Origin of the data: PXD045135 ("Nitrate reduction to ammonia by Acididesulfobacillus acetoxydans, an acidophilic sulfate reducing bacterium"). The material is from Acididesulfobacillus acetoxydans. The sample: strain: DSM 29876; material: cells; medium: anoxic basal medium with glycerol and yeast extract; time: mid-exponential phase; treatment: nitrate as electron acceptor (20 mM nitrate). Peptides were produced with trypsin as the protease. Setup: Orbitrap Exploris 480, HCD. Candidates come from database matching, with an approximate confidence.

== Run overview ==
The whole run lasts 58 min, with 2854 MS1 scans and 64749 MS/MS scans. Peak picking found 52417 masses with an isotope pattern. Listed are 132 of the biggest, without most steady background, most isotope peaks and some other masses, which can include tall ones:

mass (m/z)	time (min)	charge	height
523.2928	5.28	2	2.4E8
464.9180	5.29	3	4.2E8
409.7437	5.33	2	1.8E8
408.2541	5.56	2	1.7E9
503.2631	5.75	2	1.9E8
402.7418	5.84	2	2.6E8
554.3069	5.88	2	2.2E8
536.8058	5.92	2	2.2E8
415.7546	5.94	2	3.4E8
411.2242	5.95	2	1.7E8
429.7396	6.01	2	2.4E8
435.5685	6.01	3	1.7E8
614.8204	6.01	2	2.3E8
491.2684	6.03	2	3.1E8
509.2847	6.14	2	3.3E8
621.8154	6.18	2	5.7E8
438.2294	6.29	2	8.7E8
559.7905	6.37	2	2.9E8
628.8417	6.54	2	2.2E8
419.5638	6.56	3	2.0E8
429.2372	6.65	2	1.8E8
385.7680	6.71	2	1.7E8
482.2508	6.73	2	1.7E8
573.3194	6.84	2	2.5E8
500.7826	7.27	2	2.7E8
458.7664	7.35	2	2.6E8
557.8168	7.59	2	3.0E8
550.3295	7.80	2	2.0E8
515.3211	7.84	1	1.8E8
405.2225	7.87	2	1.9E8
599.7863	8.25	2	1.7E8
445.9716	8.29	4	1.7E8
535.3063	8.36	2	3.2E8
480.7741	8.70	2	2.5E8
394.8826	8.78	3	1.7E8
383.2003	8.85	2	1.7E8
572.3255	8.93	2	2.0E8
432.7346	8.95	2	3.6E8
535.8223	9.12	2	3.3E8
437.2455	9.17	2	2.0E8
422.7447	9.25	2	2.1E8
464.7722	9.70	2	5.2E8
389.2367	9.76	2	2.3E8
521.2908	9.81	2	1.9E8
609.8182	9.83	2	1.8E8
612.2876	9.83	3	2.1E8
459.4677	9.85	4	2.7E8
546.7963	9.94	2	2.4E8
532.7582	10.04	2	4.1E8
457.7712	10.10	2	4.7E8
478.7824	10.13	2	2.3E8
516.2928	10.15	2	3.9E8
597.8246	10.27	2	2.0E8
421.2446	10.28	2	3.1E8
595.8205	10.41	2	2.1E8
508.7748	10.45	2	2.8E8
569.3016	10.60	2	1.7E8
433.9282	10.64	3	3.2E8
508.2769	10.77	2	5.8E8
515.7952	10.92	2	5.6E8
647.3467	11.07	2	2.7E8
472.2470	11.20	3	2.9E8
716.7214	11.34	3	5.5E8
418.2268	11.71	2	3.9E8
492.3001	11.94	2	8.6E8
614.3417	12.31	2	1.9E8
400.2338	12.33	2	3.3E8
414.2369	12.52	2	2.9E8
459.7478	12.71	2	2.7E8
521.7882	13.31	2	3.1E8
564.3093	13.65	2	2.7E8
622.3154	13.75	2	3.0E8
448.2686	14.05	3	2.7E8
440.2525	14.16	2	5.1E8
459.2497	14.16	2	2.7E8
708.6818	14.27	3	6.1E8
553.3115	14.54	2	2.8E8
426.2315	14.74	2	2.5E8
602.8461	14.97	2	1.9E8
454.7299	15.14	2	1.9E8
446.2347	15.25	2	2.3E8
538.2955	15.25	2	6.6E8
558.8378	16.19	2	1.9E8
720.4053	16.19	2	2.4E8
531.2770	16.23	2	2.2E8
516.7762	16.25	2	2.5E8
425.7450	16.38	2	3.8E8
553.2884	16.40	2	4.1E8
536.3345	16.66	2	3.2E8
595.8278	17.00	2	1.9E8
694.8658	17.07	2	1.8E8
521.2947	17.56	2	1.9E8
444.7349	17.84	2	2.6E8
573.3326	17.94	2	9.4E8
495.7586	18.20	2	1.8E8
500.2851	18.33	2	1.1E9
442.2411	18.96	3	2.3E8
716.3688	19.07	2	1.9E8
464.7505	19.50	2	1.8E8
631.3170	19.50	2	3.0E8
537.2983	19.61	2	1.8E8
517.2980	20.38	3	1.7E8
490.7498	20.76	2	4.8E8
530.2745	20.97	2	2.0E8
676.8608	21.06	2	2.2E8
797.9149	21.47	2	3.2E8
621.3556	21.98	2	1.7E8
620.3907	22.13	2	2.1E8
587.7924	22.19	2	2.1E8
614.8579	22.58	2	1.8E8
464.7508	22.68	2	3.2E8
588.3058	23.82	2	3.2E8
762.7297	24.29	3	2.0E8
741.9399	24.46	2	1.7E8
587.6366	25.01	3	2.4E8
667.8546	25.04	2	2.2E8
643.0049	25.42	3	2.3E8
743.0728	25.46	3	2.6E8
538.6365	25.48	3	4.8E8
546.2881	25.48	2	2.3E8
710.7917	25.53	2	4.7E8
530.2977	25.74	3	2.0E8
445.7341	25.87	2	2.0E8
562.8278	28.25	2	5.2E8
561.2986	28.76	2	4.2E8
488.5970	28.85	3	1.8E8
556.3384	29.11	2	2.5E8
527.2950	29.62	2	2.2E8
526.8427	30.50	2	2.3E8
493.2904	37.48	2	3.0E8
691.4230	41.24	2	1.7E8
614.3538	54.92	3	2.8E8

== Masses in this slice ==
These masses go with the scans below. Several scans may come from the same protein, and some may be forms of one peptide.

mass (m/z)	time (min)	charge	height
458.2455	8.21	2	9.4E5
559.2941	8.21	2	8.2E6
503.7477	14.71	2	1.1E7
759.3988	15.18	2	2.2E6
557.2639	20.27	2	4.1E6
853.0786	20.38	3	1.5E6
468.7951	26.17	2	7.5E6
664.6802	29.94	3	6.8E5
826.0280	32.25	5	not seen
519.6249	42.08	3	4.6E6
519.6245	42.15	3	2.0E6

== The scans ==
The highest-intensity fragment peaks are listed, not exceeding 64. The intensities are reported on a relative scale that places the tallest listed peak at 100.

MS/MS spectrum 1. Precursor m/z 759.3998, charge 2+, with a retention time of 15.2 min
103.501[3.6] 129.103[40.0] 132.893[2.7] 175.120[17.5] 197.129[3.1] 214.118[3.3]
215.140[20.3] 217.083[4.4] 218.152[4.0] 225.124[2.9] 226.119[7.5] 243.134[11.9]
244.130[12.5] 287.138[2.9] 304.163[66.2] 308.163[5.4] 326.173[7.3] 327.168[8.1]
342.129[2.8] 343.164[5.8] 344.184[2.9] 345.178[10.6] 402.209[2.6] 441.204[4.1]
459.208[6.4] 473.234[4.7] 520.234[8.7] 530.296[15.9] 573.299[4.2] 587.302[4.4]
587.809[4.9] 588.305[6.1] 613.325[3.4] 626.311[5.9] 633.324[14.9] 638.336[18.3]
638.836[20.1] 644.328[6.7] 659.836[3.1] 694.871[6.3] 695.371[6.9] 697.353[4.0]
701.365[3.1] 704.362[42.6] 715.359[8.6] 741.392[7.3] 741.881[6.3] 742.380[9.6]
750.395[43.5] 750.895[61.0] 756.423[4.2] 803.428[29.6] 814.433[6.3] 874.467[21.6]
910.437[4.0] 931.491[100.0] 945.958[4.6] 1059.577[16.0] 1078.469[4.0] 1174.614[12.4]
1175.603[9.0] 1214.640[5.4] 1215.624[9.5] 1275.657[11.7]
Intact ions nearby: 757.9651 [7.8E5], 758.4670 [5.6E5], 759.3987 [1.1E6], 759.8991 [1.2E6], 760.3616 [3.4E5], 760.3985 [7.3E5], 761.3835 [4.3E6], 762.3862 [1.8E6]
Fragment matches:
m/z 175.120: y(1) +R
m/z 304.163: y(2) +E
m/z 520.234: y(4) +TD
m/z 633.324: y(5) +L
m/z 704.362: y(6) +A
m/z 803.428: y(7) +V
m/z 874.467: y(8) +A
m/z 931.491: y(9) +G
m/z 1059.577: y(10) +K
m/z 530.296: y(10)^2+
m/z 1174.614: y(11) +D
m/z 587.809: y(11)^2+
m/z 1275.657: y(12) +T
m/z 638.336: y(12)^2+
m/z 694.871: y(13)^2+ +L
m/z 243.134: b(2) +EL
m/z 344.184: b(3) +T
m/z 459.208: b(4) +D
m/z 587.302: b(5) +K
m/z 644.328: b(6) +G
m/z 715.359: b(7) +A
m/z 814.433: b(8) +V
m/z 1214.640: b(12)
m/z 287.138: y(2)-17
m/z 225.124: b(2)-18
m/z 326.173: b(3)-18
m/z 441.204: b(4)-18
m/z 626.311: b(6)-18
m/z 697.353: b(7)-18
m/z 215.140: a(2)
m/z 750.395: parent-18^2+
m/z 750.895: parent-17^2+
m/z 217.083: int. TD
m/z 244.130: int. DK
m/z 327.168: int. TDK-18
m/z 345.178: int. TDK
m/z 638.836: y(12)^2+ isotope
m/z 695.371: y(13)^2+ isotope
Best hit: ELTDKGAVALTDER - 0.99

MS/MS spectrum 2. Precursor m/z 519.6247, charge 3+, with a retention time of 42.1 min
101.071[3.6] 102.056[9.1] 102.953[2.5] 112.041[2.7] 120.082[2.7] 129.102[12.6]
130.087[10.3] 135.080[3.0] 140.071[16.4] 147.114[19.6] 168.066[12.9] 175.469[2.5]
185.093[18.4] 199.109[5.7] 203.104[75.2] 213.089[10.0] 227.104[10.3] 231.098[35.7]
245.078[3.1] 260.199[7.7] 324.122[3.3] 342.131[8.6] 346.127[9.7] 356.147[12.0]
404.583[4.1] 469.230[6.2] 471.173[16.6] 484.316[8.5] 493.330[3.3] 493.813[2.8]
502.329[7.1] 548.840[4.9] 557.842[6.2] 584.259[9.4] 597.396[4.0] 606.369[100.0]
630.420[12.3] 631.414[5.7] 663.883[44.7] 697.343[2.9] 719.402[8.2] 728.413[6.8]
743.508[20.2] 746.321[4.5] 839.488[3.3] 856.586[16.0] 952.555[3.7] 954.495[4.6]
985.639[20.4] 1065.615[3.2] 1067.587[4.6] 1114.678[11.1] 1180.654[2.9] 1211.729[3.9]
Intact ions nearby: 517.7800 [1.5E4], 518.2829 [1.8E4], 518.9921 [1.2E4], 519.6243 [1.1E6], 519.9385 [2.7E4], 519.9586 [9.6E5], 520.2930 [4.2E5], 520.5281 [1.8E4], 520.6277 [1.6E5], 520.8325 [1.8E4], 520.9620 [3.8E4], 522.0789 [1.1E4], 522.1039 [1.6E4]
Fragment matches:
m/z 147.114: y(1) +K
m/z 260.199: y(2) +L
m/z 502.329: y(4) +EI
m/z 630.420: y(5) +K
m/z 743.508: y(6) +I
m/z 856.586: y(7) +I
m/z 985.639: y(8) +E
m/z 1114.678: y(9) +E
m/z 557.842: y(9)^2+
m/z 1211.729: y(10) +P
m/z 606.369: y(10)^2+
m/z 404.583: y(10)^3+
m/z 663.883: y(11)^2+ +D
m/z 728.413: y(12)^2+ +E
m/z 231.098: b(2) +TE
m/z 346.127: b(3) +D
m/z 129.102: y(1)-18
m/z 130.087: y(1)-17
m/z 484.316: y(4)-18
m/z 548.840: y(9)-18^2+
m/z 719.402: y(12)-18^2+
m/z 213.089: b(2)-18
m/z 203.104: a(2)
m/z 199.109: int. PE-28
m/z 227.104: int. PE
m/z 245.078: int. ED
m/z 324.122: int. EDP-18
m/z 342.131: int. EDP
m/z 356.147: int. PEE
m/z 469.230: int. PEEI
m/z 471.173: int. EDPE
m/z 102.056: immonium E
Best hit: TEDPEEIIKEILK - 0.99

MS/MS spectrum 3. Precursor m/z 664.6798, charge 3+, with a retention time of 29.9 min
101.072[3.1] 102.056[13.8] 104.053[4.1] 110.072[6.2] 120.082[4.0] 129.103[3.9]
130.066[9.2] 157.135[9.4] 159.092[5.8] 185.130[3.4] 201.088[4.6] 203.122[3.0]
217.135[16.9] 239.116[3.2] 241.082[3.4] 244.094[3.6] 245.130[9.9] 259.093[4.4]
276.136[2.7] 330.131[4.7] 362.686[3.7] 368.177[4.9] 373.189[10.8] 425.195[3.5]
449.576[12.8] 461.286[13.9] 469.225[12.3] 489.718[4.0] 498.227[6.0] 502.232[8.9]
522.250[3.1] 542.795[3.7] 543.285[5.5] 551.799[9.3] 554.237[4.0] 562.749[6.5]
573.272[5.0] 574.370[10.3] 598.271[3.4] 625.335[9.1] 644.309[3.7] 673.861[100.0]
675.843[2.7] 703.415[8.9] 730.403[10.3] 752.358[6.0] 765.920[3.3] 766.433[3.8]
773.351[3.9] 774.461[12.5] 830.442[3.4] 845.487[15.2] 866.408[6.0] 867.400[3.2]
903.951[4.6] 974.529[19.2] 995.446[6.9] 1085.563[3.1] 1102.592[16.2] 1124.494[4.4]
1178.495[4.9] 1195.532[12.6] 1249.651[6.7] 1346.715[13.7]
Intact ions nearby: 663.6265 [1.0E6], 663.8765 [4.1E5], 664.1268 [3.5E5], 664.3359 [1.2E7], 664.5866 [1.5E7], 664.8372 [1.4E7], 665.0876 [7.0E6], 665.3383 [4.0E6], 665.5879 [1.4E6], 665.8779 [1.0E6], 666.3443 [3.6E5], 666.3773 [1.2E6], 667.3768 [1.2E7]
Fragment matches: nothing assigned
Best hit: unknown

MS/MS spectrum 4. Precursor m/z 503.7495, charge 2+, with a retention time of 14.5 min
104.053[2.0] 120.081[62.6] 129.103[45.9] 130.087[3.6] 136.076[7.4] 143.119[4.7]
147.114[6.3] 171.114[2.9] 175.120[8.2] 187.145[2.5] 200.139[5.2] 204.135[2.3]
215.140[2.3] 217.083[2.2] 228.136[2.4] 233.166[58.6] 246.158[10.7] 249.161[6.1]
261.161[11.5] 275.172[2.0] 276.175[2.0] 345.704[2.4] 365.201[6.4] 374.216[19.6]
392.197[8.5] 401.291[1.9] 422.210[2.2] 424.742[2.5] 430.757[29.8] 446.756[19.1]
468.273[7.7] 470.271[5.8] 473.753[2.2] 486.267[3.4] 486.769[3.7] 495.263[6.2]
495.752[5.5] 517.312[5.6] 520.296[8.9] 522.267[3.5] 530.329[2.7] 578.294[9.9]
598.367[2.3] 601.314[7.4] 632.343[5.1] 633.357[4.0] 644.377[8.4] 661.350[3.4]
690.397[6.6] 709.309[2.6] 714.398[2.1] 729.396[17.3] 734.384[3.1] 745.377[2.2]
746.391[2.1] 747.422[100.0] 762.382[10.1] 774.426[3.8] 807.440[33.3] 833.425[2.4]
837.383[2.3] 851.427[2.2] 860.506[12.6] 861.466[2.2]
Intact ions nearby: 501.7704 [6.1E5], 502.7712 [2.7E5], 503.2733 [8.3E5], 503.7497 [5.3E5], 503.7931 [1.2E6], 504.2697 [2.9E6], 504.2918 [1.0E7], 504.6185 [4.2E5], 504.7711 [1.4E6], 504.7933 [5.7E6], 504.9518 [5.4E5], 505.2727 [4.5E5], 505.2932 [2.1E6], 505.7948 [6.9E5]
Fragment matches:
m/z 147.114: y(1) +K
m/z 204.135: y(2) +G
m/z 422.210: y(4) +SM
m/z 578.294: y(6) +GV
m/z 129.103: y(1)-18
m/z 130.087: y(1)-17
m/z 104.053: immonium M
Best hit: EADIGVSMGK - 0.90
Probably co-isolated: FLGGIKNMK (2+, m/z 504.29): b(2) 261.161, y(3) 392.197, y(6) 690.397, y(7) 747.422, y(8) 860.506, b(8) 861.466

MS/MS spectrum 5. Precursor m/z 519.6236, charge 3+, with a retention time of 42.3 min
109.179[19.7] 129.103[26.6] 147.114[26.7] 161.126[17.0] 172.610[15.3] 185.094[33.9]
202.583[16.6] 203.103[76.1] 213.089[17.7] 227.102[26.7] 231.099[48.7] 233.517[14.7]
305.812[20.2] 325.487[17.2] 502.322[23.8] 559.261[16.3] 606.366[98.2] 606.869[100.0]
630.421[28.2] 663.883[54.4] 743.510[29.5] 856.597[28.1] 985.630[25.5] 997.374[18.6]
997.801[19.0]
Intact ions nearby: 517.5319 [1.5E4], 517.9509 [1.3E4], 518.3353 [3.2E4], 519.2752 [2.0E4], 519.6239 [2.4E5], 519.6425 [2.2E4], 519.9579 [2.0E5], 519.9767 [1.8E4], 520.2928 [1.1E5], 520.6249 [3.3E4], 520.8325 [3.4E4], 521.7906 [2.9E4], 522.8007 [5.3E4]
The same precursor as scan 2 and at about the same time. Shared peaks include scan 2's y(1), y(4), y(5), y(6), y(7), y(8), y(10)^2+ and y(11)^2+.
Fragment matches:
m/z 147.114: y(1) +K
m/z 502.322: y(4) +EIL
m/z 630.421: y(5) +K
m/z 743.510: y(6) +I
m/z 856.597: y(7) +I
m/z 985.630: y(8) +E
m/z 606.366: y(10)^2+ +PE
m/z 663.883: y(11)^2+ +D
m/z 231.099: b(2) +TE
m/z 129.103: y(1)-18
m/z 213.089: b(2)-18
m/z 203.103: a(2)
m/z 227.102: int. PE
m/z 606.869: y(10)^2+ isotope
Best hit: TEDPEEIIKEILK - 0.99

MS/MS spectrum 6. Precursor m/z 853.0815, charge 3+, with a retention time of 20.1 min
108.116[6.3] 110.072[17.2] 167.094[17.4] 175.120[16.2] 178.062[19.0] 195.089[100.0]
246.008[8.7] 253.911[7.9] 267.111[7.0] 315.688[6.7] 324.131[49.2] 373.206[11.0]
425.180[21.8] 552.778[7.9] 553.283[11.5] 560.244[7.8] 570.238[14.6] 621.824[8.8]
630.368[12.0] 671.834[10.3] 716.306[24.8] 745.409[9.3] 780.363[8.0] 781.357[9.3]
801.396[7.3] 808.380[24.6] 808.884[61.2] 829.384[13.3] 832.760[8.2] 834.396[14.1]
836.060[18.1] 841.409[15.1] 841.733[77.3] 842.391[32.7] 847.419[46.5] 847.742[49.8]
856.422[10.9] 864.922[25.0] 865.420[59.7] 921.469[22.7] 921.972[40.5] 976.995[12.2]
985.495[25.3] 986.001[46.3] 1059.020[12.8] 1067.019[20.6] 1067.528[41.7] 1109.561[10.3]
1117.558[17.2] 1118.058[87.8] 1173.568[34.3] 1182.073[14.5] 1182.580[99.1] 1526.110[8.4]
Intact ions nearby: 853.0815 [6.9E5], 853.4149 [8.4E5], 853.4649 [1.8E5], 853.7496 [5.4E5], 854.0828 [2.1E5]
Fragment matches:
m/z 175.120: y(1) +R
m/z 630.368: y(5)
m/z 315.688: y(5)^2+
m/z 745.409: y(6) +D
m/z 373.206: y(6)^2+
m/z 552.778: y(9)^2+ +PFD
m/z 671.834: y(11)^2+ +TH
m/z 808.380: y(14)^2+ +GSE
m/z 864.922: y(15)^2+ +I
m/z 921.469: y(16)^2+ +I
m/z 985.495: y(17)^2+ +Q
m/z 1067.019: y(18)^2+ +Y
m/z 1117.558: y(19)^2+ +T
m/z 1182.073: y(20)^2+ +E
m/z 195.089: b(2) +GH
m/z 324.131: b(3) +E
m/z 425.180: b(4) +T
m/z 716.306: b(6) +YQ
m/z 829.384: b(7) +I
m/z 856.422: y(15)-17^2+
m/z 976.995: y(17)-17^2+
m/z 1173.568: y(20)-17^2+
m/z 570.238: b(5)-18
m/z 167.094: a(2)
m/z 801.396: a(7)
m/z 110.072: immonium H
m/z 921.972: y(16)^2+ isotope
m/z 986.001: y(17)^2+ isotope
m/z 1067.528: y(18)^2+ isotope
Best hit: GHETYQIIGSETHPFDDREVAR - 0.99

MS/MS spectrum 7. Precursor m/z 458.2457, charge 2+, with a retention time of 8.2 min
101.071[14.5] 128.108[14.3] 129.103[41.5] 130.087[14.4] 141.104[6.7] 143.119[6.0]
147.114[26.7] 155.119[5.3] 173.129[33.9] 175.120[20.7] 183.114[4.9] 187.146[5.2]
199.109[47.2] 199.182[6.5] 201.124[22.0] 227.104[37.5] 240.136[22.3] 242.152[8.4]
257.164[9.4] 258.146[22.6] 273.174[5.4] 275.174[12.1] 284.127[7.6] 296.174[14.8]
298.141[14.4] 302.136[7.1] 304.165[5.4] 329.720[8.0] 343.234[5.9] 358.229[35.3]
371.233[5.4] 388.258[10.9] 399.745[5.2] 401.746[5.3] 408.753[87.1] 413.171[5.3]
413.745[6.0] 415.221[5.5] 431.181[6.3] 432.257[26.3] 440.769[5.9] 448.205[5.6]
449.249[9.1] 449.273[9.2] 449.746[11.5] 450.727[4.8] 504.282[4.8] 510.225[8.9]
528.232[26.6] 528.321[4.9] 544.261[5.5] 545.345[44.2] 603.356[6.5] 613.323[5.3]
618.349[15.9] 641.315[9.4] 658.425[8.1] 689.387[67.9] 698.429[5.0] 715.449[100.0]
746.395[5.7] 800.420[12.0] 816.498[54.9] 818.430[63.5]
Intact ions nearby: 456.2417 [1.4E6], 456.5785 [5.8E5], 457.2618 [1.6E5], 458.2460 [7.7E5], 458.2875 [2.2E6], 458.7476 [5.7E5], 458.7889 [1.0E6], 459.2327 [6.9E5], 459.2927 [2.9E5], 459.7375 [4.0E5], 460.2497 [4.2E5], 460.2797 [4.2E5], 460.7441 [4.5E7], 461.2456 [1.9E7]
Fragment matches:
m/z 147.114: y(1) +K
m/z 275.174: y(2) +Q
m/z 388.258: y(3) +I
m/z 618.349: y(5) +TE
m/z 689.387: y(6) +A
m/z 818.430: y(7) +E
m/z 227.104: b(2) +PE
m/z 298.141: b(3) +A
m/z 528.232: b(5) +TE
m/z 641.315: b(6) +I
m/z 129.103: y(1)-18
m/z 130.087: y(1)-17
m/z 257.164: y(2)-18
m/z 258.146: y(2)-17
m/z 371.233: y(3)-17
m/z 800.420: y(7)-18
m/z 510.225: b(5)-18
m/z 199.109: a(2)
m/z 613.323: a(6)
m/z 284.127: int. EAT-18
m/z 302.136: int. EAT
m/z 415.221: int. ATEI
m/z 431.181: int. EATE
m/z 101.071: immonium Q
Best hit: PEATEIQK - 0.99

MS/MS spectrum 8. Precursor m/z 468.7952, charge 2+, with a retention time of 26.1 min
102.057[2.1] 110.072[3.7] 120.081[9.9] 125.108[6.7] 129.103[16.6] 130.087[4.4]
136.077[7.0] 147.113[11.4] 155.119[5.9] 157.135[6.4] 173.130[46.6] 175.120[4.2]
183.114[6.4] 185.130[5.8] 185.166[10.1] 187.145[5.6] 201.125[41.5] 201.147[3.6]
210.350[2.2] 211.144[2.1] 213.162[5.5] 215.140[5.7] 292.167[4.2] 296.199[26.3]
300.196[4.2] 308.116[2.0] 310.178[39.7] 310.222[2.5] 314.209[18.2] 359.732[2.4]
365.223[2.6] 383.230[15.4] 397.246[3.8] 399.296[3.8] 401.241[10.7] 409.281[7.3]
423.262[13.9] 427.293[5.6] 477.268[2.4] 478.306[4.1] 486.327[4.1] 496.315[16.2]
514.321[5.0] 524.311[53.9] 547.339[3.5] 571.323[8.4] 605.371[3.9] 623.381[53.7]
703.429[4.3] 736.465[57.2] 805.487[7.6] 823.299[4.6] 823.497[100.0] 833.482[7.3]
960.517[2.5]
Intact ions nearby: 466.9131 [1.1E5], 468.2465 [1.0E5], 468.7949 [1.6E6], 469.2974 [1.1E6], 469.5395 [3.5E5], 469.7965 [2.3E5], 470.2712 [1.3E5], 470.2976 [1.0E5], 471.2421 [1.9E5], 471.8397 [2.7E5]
Fragment matches:
m/z 147.113: y(1) +K
m/z 310.178: y(2) +Y
m/z 423.262: y(3) +I
m/z 524.311: y(4) +T
m/z 623.381: y(5) +V
m/z 736.465: y(6) +L
m/z 823.497: y(7) +S
m/z 201.125: b(2) +LS
m/z 314.209: b(3) +L
m/z 514.321: b(5) +VT
m/z 129.103: y(1)-18
m/z 130.087: y(1)-17
m/z 292.167: y(2)-18
m/z 605.371: y(5)-18
m/z 359.732: y(6)-18^2+
m/z 805.487: y(7)-18
m/z 183.114: b(2)-18
m/z 296.199: b(3)-18
m/z 496.315: b(5)-18
m/z 173.130: a(2)
m/z 185.166: int. LV-28
m/z 187.145: int. TI-28
m/z 213.162: int. LV
m/z 215.140: int. TI
m/z 300.196: int. SLV
m/z 401.241: int. SLVT
m/z 427.293: int. LVTI
m/z 136.077: immonium Y
Best hit: LSLVTIYK - 0.99

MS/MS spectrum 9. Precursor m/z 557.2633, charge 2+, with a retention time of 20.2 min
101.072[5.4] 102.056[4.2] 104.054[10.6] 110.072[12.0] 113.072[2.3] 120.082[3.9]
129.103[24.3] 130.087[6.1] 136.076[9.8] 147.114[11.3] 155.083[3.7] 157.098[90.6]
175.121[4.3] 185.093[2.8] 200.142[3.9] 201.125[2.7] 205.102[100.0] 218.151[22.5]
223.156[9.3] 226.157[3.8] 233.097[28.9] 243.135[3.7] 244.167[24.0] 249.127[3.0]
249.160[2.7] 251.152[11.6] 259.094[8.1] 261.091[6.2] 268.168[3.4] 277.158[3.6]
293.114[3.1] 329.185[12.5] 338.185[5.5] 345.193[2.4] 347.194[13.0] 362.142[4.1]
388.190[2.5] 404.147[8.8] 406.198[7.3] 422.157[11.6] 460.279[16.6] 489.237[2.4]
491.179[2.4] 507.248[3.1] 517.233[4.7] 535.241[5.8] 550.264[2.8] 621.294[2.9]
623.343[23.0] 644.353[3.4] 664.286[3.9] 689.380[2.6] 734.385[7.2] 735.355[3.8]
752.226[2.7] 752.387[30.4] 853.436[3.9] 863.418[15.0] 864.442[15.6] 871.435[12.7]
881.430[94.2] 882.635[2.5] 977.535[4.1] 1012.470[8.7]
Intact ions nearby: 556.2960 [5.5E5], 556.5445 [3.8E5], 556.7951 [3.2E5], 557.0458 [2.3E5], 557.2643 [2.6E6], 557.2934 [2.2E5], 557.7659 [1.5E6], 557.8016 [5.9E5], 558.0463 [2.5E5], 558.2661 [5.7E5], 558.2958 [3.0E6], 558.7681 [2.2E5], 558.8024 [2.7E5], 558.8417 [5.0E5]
Fragment matches:
m/z 147.114: y(1) +K
m/z 218.151: y(2) +A
m/z 347.194: y(3) +E
m/z 460.279: y(4) +L
m/z 623.343: y(5) +Y
m/z 752.387: y(6) +E
m/z 881.430: y(7) +E
m/z 1012.470: y(8) +M
m/z 233.097: b(2) +TM
m/z 362.142: b(3) +E
m/z 491.179: b(4) +E
m/z 129.103: y(1)-18
m/z 130.087: y(1)-17
m/z 200.142: y(2)-18
m/z 201.125: y(2)-17
m/z 329.185: y(3)-18
m/z 735.355: y(6)-17
m/z 863.418: y(7)-18
m/z 205.102: a(2)
m/z 243.135: int. LE
m/z 249.160: int. YL-28
m/z 259.094: int. EE
m/z 261.091: int. ME
m/z 277.158: int. YL
m/z 293.114: int. EY
m/z 388.190: int. EYL-18
m/z 404.147: int. EEY-18
m/z 406.198: int. EYL
m/z 422.157: int. EEY
m/z 535.241: int. EEYL
m/z 102.056: immonium E
m/z 104.054: immonium M
m/z 136.076: immonium Y
Best hit: TMEEYLEAK - 0.99

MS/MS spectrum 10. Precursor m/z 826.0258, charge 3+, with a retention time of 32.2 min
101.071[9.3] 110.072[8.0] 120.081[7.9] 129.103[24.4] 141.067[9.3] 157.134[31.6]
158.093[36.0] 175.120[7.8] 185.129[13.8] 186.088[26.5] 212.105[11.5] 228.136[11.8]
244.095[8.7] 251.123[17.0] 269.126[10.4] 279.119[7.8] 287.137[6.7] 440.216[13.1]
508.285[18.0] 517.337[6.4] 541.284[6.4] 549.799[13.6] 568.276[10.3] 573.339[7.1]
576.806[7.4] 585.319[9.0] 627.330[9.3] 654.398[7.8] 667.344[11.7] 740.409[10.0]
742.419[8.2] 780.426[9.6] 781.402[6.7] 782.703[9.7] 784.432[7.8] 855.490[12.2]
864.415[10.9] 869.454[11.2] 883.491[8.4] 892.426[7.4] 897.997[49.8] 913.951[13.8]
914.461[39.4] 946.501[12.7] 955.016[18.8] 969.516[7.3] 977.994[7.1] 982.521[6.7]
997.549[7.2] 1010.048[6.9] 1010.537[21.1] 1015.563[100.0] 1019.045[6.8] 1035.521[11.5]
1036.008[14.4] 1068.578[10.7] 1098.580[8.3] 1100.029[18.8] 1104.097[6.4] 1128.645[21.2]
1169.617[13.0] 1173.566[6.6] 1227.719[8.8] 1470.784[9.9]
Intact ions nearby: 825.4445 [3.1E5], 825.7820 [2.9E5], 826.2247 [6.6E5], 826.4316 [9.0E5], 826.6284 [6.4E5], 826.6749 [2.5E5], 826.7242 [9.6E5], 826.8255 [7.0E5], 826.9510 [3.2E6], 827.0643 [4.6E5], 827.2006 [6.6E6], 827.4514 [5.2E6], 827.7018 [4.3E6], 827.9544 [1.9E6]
Fragment matches: nothing assigned
Best hit: none found
Seems to contain ions of: NATVDKLLNEAVQNPNLDQVIPTYHKIEK (4+, m/z 826.95): b(2) 186.088, b(3) 287.137, y(4) 517.337, y(5) 654.398, b(8) 855.490, y(8) 1015.563, b(10) 1098.580, y(9) 1128.645, b(11) 1169.617

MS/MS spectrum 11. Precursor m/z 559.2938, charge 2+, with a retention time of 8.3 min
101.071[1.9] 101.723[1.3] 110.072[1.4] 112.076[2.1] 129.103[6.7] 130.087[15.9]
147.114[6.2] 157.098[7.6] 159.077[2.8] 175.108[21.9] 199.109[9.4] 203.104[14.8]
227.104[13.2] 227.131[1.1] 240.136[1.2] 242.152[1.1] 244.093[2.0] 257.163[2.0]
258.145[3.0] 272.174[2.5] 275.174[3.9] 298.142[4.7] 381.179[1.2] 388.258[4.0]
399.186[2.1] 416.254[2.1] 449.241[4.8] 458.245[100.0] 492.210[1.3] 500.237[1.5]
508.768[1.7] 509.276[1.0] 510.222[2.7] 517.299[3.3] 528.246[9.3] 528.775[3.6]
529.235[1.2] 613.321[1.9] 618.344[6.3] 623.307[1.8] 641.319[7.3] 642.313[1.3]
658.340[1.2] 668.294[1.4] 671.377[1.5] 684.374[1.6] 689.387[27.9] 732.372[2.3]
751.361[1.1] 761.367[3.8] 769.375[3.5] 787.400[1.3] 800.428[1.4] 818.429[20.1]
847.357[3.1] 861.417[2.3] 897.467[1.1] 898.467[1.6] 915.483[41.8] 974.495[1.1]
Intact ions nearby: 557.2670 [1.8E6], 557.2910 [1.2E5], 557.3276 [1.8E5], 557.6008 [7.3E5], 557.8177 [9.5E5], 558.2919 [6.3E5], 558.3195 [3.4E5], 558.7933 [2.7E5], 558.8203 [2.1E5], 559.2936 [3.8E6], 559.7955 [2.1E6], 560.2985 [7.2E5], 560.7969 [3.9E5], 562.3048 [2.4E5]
Against scan 7, this peptide measures about 202.10 Da heavier. The two peak together, so the shorter may have broken off the longer in the ion source. The peaks in common include scan 7's y(1), y(2), y(3), y(5), y(6) and y(7). Moved by the same mass: scan 7's b(3) to 500.237 (b(5) here).
Fragment matches:
m/z 147.114: y(1) +K
m/z 275.174: y(2) +Q
m/z 388.258: y(3) +I
m/z 517.299: y(4) +E
m/z 618.344: y(5) +T
m/z 689.387: y(6) +A
m/z 818.429: y(7) +E
m/z 915.483: y(8) +P
m/z 458.245: y(8)^2+
m/z 508.768: y(9)^2+ +T
m/z 203.104: b(2) +TT
m/z 500.237: b(5) +PEA
m/z 129.103: y(1)-18
m/z 130.087: y(1)-17
m/z 257.163: y(2)-18
m/z 258.145: y(2)-17
m/z 671.377: y(6)-18
m/z 897.467: y(8)-18
m/z 449.241: y(8)-18^2+
m/z 175.108: a(2)
m/z 199.109: int. TP
m/z 227.104: int. PE
m/z 242.152: int. IQ
m/z 298.142: int. PEA
m/z 641.319: int. PEATEI
m/z 101.071: immonium Q
Best hit: TTPEATEIQK - 0.99

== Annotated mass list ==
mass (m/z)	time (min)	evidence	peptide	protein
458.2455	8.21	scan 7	PEATEIQK	murE
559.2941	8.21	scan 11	TTPEATEIQK	murE
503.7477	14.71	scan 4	EADIGVSMGK	P-type Ca(2+) transporter (A0A8S0W547)
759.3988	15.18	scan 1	ELTDKGAVALTDER	P-type Ca(2+) transporter (A0A8S0W547)
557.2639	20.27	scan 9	TMEEYLEAK	murE
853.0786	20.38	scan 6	GHETYQIIGSETHPFDDREVAR	murE
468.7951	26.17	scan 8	LSLVTIYK	Uncharacterized protein (A0A8S0X505)
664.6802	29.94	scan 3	unknown	-
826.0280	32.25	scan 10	unknown	-
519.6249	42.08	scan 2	TEDPEEIIKEILK	murE
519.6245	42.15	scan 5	TEDPEEIIKEILK	murE

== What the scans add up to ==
- Scans 1 and 4: 2 peptides of P-type Ca(2+) transporter (DEACI_0138, A0A8S0W547). These scans cover residues 502-515 and 673-682 of its 930 residues.
- Scans 2, 5, 6, 7, 9 and 11: 5 peptides of UDP-N-acetylmuramoyl-L-alanyl-D-glutamate--2,6-diaminopimelate ligase (murE, A0A8S0VYC2). These scans cover residues 160-169, 219-227, 418-430 and 465-486 of its 502 residues.